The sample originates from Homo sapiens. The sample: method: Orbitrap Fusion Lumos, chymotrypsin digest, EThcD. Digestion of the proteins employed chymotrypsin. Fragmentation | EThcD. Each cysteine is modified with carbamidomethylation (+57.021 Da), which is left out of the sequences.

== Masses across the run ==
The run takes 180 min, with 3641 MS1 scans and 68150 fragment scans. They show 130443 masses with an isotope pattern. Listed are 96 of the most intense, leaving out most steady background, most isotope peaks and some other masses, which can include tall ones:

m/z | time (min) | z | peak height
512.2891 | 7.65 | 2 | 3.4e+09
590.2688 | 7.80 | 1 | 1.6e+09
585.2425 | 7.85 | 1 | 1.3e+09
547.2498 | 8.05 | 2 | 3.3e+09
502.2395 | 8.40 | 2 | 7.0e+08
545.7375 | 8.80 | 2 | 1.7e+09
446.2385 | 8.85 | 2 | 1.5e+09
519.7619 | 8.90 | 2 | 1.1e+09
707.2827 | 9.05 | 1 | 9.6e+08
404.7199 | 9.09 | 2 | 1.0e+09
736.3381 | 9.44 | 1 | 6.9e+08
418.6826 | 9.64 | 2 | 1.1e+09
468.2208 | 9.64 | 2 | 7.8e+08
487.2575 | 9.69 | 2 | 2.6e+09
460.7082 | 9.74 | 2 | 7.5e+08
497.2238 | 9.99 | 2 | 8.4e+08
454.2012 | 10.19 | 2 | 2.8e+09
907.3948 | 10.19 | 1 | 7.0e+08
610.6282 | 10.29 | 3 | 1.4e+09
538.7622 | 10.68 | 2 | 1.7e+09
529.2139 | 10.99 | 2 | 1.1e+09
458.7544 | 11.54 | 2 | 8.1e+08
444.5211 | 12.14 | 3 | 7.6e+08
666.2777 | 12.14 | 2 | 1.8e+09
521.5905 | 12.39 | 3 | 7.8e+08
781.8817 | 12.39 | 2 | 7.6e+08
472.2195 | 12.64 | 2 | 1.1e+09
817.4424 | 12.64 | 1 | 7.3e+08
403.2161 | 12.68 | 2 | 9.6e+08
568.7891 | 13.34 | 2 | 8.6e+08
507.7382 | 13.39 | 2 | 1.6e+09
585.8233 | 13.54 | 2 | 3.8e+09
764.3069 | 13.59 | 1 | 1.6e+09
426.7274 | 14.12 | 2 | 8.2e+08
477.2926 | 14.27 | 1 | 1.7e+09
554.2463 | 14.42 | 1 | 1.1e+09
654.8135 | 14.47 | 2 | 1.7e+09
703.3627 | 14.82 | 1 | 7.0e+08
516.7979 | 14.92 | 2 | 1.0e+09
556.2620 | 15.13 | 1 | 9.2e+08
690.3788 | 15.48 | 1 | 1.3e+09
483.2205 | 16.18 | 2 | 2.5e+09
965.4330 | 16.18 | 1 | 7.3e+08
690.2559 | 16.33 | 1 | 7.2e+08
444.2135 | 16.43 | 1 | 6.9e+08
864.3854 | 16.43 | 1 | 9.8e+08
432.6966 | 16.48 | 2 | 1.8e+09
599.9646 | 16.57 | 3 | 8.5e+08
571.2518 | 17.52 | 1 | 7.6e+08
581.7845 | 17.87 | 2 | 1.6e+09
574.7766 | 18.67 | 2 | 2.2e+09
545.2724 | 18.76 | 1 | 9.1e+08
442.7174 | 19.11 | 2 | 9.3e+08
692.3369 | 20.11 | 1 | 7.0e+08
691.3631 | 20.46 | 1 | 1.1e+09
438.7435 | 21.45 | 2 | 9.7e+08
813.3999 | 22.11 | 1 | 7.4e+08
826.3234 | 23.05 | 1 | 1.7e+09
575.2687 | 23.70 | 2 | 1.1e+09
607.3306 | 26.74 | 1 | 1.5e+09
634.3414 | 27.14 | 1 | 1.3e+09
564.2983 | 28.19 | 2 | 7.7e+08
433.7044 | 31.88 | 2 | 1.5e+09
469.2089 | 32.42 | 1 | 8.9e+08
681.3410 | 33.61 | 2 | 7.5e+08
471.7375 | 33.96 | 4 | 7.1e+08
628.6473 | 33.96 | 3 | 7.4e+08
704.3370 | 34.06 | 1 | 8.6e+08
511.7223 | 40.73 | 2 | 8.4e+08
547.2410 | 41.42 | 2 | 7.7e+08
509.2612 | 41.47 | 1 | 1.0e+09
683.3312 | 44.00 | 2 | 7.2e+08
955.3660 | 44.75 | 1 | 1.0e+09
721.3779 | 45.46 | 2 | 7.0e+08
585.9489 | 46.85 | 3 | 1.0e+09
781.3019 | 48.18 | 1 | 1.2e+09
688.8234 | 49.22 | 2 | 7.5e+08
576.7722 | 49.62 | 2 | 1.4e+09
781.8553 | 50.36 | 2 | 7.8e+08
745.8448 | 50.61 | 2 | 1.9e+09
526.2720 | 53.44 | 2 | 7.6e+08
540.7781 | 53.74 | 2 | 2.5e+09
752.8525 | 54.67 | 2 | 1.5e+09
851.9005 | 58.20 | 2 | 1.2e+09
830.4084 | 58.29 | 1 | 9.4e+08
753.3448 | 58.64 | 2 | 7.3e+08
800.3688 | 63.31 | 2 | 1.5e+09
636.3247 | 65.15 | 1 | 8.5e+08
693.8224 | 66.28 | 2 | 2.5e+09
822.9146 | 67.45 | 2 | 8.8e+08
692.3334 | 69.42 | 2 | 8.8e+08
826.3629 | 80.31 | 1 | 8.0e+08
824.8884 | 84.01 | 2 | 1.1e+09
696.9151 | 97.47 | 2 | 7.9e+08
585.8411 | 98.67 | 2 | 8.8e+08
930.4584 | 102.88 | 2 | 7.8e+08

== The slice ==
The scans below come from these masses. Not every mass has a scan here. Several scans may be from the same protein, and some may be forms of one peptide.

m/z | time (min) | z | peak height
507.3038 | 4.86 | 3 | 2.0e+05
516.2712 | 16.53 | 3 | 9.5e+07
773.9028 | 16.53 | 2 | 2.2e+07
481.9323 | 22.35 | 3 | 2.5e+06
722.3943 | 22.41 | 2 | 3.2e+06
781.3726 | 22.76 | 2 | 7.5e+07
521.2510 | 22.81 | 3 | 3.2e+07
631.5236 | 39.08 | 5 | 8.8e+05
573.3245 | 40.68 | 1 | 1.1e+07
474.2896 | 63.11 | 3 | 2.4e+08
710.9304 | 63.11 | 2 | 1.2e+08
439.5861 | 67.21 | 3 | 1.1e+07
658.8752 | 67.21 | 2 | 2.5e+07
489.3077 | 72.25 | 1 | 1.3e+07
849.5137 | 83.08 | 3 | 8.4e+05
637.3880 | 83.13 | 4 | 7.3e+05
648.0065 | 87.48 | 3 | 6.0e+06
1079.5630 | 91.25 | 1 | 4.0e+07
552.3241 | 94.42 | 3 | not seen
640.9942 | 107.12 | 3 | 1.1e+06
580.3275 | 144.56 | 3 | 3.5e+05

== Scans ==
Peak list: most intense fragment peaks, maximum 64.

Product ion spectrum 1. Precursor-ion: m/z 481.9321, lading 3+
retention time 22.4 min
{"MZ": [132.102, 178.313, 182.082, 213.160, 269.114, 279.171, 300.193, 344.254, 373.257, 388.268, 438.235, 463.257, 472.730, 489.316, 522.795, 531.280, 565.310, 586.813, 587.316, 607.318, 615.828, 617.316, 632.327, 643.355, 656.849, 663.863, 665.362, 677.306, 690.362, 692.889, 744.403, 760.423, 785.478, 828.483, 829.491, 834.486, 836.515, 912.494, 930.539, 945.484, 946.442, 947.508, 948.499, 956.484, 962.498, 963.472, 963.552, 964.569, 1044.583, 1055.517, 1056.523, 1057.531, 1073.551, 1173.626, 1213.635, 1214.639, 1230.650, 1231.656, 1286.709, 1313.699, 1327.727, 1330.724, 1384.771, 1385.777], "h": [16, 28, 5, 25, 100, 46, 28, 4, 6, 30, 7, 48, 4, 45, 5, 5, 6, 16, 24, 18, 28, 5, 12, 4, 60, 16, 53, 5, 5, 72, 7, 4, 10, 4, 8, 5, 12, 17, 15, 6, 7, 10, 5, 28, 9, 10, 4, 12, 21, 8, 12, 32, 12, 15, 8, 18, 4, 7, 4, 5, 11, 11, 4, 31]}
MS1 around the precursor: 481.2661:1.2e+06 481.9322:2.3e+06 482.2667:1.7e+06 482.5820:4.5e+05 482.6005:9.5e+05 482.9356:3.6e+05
Fragment matches: 132.102: y1 | 531.280: y5 | 632.327: y6 | 760.423: y7 | 1073.551: y10 | 744.403: z7 | 956.484: z9 | 1057.531: z10 | 663.863: z12^2 | 587.316: b5 | 607.318: b11^2 | 656.849: b12^2 | 388.268: c3 | 489.316: c4 | 829.491: c7 | 930.539: c8 | 1044.583: c9 | 522.795: c9^2 | 1173.626: c10 | 1230.650: c11 | 615.828: c11^2 | 665.362: c12^2 | 213.160: y2-H2O | 1056.523: y10-NH3 | 617.316: z6+H | 1214.639: z11+H | 1327.727: z12+H | 828.483: c7-H
Leading candidate: TIRTDPKTNEGVL
How sure: high
Protein: Cadherin-15 (CDH15, P55291)

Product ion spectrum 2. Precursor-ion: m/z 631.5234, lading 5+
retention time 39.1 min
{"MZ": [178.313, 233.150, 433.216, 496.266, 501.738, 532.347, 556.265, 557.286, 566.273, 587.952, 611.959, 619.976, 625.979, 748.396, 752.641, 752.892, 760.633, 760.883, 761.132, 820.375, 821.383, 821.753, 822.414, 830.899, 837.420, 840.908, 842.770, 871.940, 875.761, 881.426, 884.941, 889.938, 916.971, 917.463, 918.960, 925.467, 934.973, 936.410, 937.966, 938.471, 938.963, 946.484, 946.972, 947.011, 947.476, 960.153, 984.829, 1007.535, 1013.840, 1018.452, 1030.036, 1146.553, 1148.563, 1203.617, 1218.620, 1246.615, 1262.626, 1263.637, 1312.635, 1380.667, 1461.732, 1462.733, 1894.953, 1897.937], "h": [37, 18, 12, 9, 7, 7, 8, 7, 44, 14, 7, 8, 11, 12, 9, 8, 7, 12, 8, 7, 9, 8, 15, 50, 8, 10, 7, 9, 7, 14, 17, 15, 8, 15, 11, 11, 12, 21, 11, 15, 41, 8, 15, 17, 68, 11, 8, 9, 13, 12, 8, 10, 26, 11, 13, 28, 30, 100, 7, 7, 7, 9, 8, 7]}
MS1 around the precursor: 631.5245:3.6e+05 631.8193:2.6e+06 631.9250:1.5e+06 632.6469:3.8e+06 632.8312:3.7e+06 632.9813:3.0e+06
Fragment matches: 557.286: y9^2 | 837.420: y21^3 | 822.414: z7 | 532.347: c5 | 1218.620: y20-NH3^2 | 1246.615: y21-H2O^2 | 1380.667: b13-NH3 | 1894.953: b17-H2O
Leading candidate: VSVTKEGLELPEDEEEKKKM(ox)EESKAKF
How sure: low
Protein: Heat shock protein HSP 90-beta (HSP90AB1, P08238), if the peptide is right

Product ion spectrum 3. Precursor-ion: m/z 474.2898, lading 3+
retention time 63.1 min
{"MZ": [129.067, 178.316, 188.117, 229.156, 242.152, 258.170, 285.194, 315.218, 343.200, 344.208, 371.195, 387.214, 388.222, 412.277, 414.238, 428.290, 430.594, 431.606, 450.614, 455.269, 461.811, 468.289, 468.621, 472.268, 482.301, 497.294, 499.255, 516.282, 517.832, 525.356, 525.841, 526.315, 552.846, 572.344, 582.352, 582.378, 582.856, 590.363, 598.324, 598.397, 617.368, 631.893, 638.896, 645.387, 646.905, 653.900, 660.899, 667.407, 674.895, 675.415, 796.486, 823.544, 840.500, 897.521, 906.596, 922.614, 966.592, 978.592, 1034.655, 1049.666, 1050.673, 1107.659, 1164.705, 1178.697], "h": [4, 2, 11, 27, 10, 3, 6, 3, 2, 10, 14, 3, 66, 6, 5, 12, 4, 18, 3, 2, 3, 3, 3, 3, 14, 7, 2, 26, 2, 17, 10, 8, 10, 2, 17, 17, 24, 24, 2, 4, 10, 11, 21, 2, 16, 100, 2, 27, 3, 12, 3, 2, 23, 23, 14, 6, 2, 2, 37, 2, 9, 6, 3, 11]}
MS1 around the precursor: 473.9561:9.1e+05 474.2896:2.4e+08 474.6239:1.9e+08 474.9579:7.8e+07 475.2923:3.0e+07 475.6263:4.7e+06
Fragment matches: 428.290: y4 | 598.397: y6 | 823.544: y8 | 412.277: y8^2 | 922.614: y9 | 461.811: y9^2 | 1050.673: y10 | 525.841: y10^2 | 590.363: y11^2 | 646.905: y12^2 | 431.606: y12^3 | 675.415: y13^2 | 450.614: y13^3 | 315.218: z3 | 525.356: z5 | 582.378: z6 | 906.596: z9 | 1034.655: z10 | 517.832: z10^2 | 582.352: z11^2 | 638.896: z12^2 | 667.407: z13^2 | 129.067: b2 | 242.152: b3 | 371.195: b4 | 499.255: b5 | 598.324: b6 | 497.294: b10^2 | 645.387: b13^2 | 388.222: c4 | 516.282: c5 | 840.500: c8 | 897.521: c9 | 1107.659: c11 | 1178.697: c12 | 653.900: c13^2 | 1164.705: z11+H | 258.170: c3-H | 387.214: c4-H | 343.200: a4 | 468.289: prec-H2O^3 | 468.621: prec-NH3^3 | 582.856: z11^2 iso1
Leading candidate: AGLEQVPKGLPAKL
How sure: high
Protein: Monocyte differentiation antigen CD14 (CD14, P08571)

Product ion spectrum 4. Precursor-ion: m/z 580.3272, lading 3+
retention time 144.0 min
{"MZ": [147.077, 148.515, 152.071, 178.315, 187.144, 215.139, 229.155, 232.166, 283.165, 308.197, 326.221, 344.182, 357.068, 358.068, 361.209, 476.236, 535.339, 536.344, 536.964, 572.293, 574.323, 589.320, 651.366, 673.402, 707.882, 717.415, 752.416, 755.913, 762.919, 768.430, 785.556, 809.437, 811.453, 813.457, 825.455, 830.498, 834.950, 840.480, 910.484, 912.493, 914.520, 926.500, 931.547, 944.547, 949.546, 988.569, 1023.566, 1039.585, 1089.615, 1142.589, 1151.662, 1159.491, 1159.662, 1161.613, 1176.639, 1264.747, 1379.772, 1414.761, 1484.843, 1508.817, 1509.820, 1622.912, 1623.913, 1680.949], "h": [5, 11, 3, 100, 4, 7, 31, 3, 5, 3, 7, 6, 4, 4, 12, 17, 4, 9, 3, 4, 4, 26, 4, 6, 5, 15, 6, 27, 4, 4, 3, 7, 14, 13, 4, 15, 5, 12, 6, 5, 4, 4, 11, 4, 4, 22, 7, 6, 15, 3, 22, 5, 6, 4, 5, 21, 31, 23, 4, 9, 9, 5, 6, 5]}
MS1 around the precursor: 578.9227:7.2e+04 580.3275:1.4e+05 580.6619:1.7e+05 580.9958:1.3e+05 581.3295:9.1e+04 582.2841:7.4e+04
Fragment matches: 229.155: y2 | 536.344: y5 | 768.430: y7 | 825.455: y8 | 926.500: y9 | 1039.585: y10 | 762.919: y14^2 | 326.221: z3 | 651.366: z6 | 752.416: z7 | 809.437: z8 | 910.484: z9 | 1023.566: z10 | 1151.662: z11 | 1264.747: z12 | 1379.772: z13 | 1508.817: z14 | 811.453: z15^2 | 215.139: b2 | 344.182: b3 | 572.293: b5 | 914.520: b8 | 755.913: b14^2 | 232.166: c2 | 361.209: c3 | 476.236: c4 | 589.320: c5 | 717.415: c6 | 830.498: c7 | 931.547: c8 | 988.569: c9 | 1089.615: c10 | 1414.761: c13 | 707.882: c13^2 | 1509.820: z14+H | 1622.912: z15+H | 187.144: a2 | 574.323: prec-H2O^3 | 308.197: PPL internal | 1623.913: z15+H iso1
Leading candidate: TLEDLKITGTMPPLPL
How sure: high
Protein: Monocyte differentiation antigen CD14 (CD14, P08571)

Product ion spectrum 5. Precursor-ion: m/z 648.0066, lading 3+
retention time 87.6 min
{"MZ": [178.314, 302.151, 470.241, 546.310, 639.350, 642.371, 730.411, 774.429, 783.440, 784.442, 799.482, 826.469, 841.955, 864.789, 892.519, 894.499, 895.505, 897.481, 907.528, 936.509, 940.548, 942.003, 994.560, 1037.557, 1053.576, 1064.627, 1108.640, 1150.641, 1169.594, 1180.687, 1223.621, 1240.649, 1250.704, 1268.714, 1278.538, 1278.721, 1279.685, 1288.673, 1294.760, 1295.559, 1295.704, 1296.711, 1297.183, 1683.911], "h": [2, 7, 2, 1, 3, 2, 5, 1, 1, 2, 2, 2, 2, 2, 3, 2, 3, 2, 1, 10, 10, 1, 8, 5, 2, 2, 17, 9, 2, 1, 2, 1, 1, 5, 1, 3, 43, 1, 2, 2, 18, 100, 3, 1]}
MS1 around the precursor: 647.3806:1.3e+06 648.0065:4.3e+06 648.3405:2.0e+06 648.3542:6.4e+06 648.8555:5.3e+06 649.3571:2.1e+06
Fragment matches: no assignments
Leading candidate: unidentified
Part of the spectrum fits: ELTGPKSLPAPW (2+, m/z 648.35): 302.151: y2 | 470.241: y4 | 826.469: b8 | 895.505: y8 | 994.560: b10 | 1053.576: y10

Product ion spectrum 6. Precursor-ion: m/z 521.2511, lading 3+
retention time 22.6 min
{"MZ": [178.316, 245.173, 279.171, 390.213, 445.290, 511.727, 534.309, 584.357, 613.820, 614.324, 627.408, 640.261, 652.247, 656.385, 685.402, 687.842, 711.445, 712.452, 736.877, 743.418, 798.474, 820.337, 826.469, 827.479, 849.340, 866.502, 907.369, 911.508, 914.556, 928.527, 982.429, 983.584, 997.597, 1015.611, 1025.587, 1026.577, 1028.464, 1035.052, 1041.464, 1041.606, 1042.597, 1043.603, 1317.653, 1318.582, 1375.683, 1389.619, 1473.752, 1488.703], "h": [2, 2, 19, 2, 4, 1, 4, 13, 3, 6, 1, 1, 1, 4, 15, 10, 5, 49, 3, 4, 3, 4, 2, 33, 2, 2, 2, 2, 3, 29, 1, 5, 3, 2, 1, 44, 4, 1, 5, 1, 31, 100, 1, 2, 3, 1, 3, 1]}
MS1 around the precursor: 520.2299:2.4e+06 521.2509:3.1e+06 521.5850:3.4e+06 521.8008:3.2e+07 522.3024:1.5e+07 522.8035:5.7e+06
Fragment matches: 652.247: z4 | 820.337: z6 | 907.369: z7 | 1318.582: z11 | 1389.619: z12 | 245.173: c2 | 445.290: c4 | 656.385: c6 | 743.418: c7 | 911.508: c9 | 534.309: c10^2 | 614.324: c11^2 | 687.842: c12^2 | 390.213: b8-H2O^2
Leading candidate: RATVNPSAPRCM(ox)W
How sure: fairly high
Protein: Monocyte differentiation antigen CD14 (CD14, P08571)

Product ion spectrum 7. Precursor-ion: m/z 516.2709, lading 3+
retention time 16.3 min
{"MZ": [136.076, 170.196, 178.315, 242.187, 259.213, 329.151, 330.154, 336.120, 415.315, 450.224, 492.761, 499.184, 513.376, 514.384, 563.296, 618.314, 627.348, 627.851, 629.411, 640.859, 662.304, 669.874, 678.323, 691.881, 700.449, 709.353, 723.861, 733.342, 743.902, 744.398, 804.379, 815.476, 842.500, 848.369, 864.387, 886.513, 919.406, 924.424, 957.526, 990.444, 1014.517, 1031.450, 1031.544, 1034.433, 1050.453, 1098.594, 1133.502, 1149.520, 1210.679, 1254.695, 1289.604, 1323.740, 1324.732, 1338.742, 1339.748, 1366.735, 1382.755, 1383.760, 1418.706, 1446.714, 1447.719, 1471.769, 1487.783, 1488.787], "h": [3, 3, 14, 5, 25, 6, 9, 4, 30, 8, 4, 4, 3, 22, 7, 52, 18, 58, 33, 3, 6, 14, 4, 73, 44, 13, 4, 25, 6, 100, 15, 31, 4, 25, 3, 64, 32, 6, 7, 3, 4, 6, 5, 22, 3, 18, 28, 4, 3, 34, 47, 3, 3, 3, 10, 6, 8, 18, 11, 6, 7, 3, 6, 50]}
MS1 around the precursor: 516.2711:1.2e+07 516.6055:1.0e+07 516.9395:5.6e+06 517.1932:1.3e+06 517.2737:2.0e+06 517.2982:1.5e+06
Fragment matches: 563.296: y4 | 678.323: y5 | 864.387: y7 | 1050.453: y9 | 1149.520: y10 | 450.224: z3 | 662.304: z5 | 733.342: z6 | 848.369: z7 | 919.406: z8 | 1034.433: z9 | 1133.502: z10 | 1289.604: z11 | 709.353: z12^2 | 242.187: b2 | 492.761: b9^2 | 259.213: c2 | 415.315: c3 | 514.384: c4 | 629.411: c5 | 700.449: c6 | 815.476: c7 | 886.513: c8 | 1098.594: c10 | 1254.695: c11 | 627.851: c11^2 | 1382.755: c12 | 691.881: c12^2 | 1418.706: z12+H | 513.376: c4-H | 136.076: Imm-Y
Leading candidate: LKRVDADADPRQY
How sure: high
Protein: Monocyte differentiation antigen CD14 (CD14, P08571)

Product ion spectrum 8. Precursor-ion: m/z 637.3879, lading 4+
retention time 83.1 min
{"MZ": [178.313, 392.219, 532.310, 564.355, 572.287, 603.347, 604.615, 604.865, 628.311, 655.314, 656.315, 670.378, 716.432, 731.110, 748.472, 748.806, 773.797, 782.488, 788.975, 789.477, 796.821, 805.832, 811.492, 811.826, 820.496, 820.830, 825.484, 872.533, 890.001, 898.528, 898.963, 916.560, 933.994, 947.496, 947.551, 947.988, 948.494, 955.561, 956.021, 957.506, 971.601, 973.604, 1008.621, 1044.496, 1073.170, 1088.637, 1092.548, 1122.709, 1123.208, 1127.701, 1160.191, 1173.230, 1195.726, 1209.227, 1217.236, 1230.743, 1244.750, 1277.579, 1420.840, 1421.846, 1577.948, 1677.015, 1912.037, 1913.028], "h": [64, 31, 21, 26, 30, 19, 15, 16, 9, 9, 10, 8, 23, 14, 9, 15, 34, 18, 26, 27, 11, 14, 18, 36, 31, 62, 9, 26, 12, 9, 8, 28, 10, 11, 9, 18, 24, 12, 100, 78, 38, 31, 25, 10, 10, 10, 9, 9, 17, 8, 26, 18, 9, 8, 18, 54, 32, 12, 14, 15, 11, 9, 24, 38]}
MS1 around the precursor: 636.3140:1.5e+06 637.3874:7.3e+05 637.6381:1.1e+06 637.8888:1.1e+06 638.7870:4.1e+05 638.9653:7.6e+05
Fragment matches: 1420.840: z14 | 788.975: z15^2 | 916.560: z17^2 | 1008.621: z19^2 | 748.472: z21^3 | 820.496: z23^3 | 532.310: c5 | 603.347: c6 | 716.432: c7 | 872.533: c8 | 971.601: c9 | 1127.701: c10 | 564.355: c10^2 | 731.110: c21^3 | 1160.191: c22^2 | 773.797: c22^3 | 811.492: c23^3 | 1421.846: z14+H | 1577.948: z15+H | 1677.015: z16+H | 748.806: z21^3 iso1 | 789.477: z15^2 iso1 | 811.826: c23^3 iso1 | 820.830: z23^3 iso1
Leading candidate: ADTVKALRVRRLTVGAAQVPAQLL
How sure: fairly high
Protein: Monocyte differentiation antigen CD14 (CD14, P08571)

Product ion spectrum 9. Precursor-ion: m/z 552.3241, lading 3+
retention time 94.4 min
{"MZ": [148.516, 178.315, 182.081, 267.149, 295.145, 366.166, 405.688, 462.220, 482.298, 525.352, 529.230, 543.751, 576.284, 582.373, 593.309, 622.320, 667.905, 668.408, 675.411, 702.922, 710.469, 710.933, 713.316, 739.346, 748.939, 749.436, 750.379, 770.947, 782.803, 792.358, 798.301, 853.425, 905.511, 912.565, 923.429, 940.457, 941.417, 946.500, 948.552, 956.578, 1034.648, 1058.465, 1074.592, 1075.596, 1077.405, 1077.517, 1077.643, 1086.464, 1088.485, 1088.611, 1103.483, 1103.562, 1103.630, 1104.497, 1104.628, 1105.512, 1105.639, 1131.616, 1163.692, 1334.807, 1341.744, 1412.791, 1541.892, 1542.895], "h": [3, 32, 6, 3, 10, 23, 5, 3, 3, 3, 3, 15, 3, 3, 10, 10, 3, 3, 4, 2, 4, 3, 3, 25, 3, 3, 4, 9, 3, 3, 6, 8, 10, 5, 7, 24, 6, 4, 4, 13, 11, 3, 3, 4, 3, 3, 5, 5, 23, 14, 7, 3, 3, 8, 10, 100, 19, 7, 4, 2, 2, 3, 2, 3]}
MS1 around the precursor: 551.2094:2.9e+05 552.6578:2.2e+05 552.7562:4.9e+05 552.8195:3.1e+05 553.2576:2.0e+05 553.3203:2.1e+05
Against scan 3, this peptide measures about 234.10 Da heavier. Shared peaks include scan 3's y13^2, z5, z6 and z10. Shifted by that mass: scan 3's c4 to 622.320 (c6 here), c5 to 750.379 (c7 here), c8 to 1074.592 (c10 here), c9 to 1131.616 (c11 here), c11 to 1341.744 (c13 here).
Fragment matches: 675.411: y13^2 | 710.933: y14^2 | 525.352: z5 | 582.373: z6 | 710.469: z7 | 1034.648: z10 | 1163.692: z11 | 702.922: z14^2 | 622.320: c6 | 750.379: c7 | 946.500: c9 | 1074.592: c10 | 1131.616: c11 | 1341.744: c13 | 1412.791: c14 | 770.947: c15^2 | 1334.807: z13+H | 1075.596: c10 iso1
Leading candidate: SFAGLEQVPKGLPAKL
How sure: fairly high
Protein: Monocyte differentiation antigen CD14 (CD14, P08571)

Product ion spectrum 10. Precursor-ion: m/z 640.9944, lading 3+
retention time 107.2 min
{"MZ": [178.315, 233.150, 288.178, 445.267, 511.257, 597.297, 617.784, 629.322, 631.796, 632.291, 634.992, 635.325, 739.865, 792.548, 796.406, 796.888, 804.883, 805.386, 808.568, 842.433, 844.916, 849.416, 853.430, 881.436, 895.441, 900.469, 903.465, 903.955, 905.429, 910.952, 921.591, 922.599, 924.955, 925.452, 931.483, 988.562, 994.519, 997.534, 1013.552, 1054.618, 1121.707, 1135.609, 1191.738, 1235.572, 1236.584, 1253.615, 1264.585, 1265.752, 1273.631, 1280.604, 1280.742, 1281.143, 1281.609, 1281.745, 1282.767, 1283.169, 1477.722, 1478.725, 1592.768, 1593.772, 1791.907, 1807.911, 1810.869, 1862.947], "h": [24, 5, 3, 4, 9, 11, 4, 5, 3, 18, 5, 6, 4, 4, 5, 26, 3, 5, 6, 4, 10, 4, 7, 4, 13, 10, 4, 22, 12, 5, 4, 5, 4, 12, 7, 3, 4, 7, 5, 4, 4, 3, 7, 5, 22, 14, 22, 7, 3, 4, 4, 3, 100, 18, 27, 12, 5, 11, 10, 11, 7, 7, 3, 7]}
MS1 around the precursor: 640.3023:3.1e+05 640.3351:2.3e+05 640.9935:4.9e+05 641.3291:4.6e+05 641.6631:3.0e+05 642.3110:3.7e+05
Fragment matches: 233.150: y2 | 900.469: y8 | 1013.552: y9 | 997.534: z9 | 511.257: b9^2 | 844.916: b15^2 | 895.441: b16^2 | 288.178: c2 | 796.406: c7 | 925.452: c8 | 1478.725: c13 | 739.865: c13^2 | 1592.768: c14 | 796.888: c14^2 | 853.430: c15^2 | 445.267: z4+H | 1791.907: z16+H | 1477.722: c13-H | 634.992: prec-H2O^3 | 635.325: prec-NH3^3 | 1593.772: c14 iso1
Leading candidate: NRAPQPDELPEVDNLTL
How sure: high
Protein: Monocyte differentiation antigen CD14 (CD14, P08571)

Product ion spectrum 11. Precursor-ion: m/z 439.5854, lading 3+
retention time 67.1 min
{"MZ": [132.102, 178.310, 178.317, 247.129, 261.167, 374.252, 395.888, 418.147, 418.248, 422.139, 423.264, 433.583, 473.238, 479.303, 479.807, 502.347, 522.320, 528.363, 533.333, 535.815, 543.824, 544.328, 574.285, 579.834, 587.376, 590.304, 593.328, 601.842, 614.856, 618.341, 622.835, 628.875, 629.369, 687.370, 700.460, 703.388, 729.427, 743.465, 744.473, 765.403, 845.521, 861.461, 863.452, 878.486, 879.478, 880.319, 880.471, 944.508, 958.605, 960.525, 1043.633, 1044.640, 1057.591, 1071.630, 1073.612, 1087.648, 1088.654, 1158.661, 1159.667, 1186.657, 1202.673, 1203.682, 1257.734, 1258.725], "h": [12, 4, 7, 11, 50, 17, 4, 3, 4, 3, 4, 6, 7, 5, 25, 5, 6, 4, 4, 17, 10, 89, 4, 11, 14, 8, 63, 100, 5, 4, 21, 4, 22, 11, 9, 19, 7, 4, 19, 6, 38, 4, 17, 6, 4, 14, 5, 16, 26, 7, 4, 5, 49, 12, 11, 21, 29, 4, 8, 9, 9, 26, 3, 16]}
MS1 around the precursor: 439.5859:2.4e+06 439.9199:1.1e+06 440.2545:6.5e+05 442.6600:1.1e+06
Fragment matches: 132.102: y1 | 247.129: y2 | 590.304: y5 | 703.388: y6 | 960.525: y8 | 1073.612: y9 | 473.238: z4 | 574.285: z5 | 687.370: z6 | 944.508: z8 | 1057.591: z9 | 535.815: b9^2 | 593.328: b10^2 | 261.167: c2 | 374.252: c3 | 502.347: c4 | 744.473: c6 | 845.521: c7 | 423.264: c7^2 | 958.605: c8 | 479.807: c8^2 | 1087.648: c9 | 544.328: c9^2 | 1202.673: c10 | 601.842: c10^2 | 743.465: c6-H | 433.583: prec-H2O^3
Leading candidate: SRLKELTLEDL
How sure: high
Protein: Monocyte differentiation antigen CD14 (CD14, P08571)

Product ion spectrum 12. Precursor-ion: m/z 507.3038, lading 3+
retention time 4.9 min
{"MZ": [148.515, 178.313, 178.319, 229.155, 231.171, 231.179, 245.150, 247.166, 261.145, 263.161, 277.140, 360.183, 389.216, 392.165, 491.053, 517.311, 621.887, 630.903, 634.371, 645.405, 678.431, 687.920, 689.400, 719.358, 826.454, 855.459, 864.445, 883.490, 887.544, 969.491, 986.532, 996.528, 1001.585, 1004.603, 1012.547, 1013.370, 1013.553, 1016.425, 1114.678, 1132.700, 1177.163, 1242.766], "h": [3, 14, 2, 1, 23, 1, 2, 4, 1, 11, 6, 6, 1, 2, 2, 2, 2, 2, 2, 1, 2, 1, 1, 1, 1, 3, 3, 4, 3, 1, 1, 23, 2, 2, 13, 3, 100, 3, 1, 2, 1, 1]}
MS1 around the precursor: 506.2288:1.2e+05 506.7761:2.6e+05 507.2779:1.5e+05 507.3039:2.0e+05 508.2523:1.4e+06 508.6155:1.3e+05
Fragment matches: 634.371: z5 | 1004.603: z8 | 1132.700: z9 | 630.903: z10^2 | 687.920: z11^2 | 389.216: c3 | 517.311: c4 | 645.405: c5 | 887.544: c7 | 1001.585: c8 | 1114.678: c9 | 1242.766: c10 | 621.887: c10^2 | 678.431: c11^2
Leading candidate: ENKKKKNNIKLY
How sure: fairly high
Protein: Heat shock protein HSP 90-beta (HSP90AB1, P08238) (or a close relative)

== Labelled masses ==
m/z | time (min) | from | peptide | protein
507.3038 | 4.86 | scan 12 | ENKKKKNNIKLY | HSP90AB1 (or a close relative)
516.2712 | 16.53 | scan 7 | LKRVDADADPRQY | CD14
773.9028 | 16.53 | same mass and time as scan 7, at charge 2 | LKRVDADADPRQY | CD14
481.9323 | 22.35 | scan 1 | TIRTDPKTNEGVL | CDH15
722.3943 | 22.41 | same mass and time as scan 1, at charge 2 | TIRTDPKTNEGVL | CDH15
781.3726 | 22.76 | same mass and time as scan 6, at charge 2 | RATVNPSAPRCM(ox)W | CD14
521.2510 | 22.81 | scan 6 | RATVNPSAPRCM(ox)W | CD14
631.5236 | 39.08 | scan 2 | VSVTKEGLELPEDEEEKKKM(ox)EESKAKF (uncertain) | HSP90AB1, if the peptide is right
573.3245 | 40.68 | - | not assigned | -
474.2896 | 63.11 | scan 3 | AGLEQVPKGLPAKL | CD14
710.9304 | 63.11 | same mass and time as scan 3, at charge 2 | AGLEQVPKGLPAKL | CD14
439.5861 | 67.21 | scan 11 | SRLKELTLEDL | CD14
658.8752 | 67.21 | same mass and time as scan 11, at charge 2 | SRLKELTLEDL | CD14
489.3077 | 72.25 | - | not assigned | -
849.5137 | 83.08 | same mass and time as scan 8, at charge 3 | ADTVKALRVRRLTVGAAQVPAQLL | CD14
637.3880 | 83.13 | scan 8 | ADTVKALRVRRLTVGAAQVPAQLL | CD14
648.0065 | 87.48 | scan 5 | not assigned | -
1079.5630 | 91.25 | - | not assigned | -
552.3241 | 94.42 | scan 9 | SFAGLEQVPKGLPAKL | CD14
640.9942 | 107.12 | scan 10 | NRAPQPDELPEVDNLTL | CD14
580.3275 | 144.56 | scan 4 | TLEDLKITGTMPPLPL | CD14

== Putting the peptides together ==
- Scans 3, 4, 6, 7, 8, 9, 10 and 11: 8 peptides of Monocyte differentiation antigen CD14 (CD14, P08571). These scans cover residues 70-106, 116-137, 262-274, 284-299 and 310-326 of its 375 residues.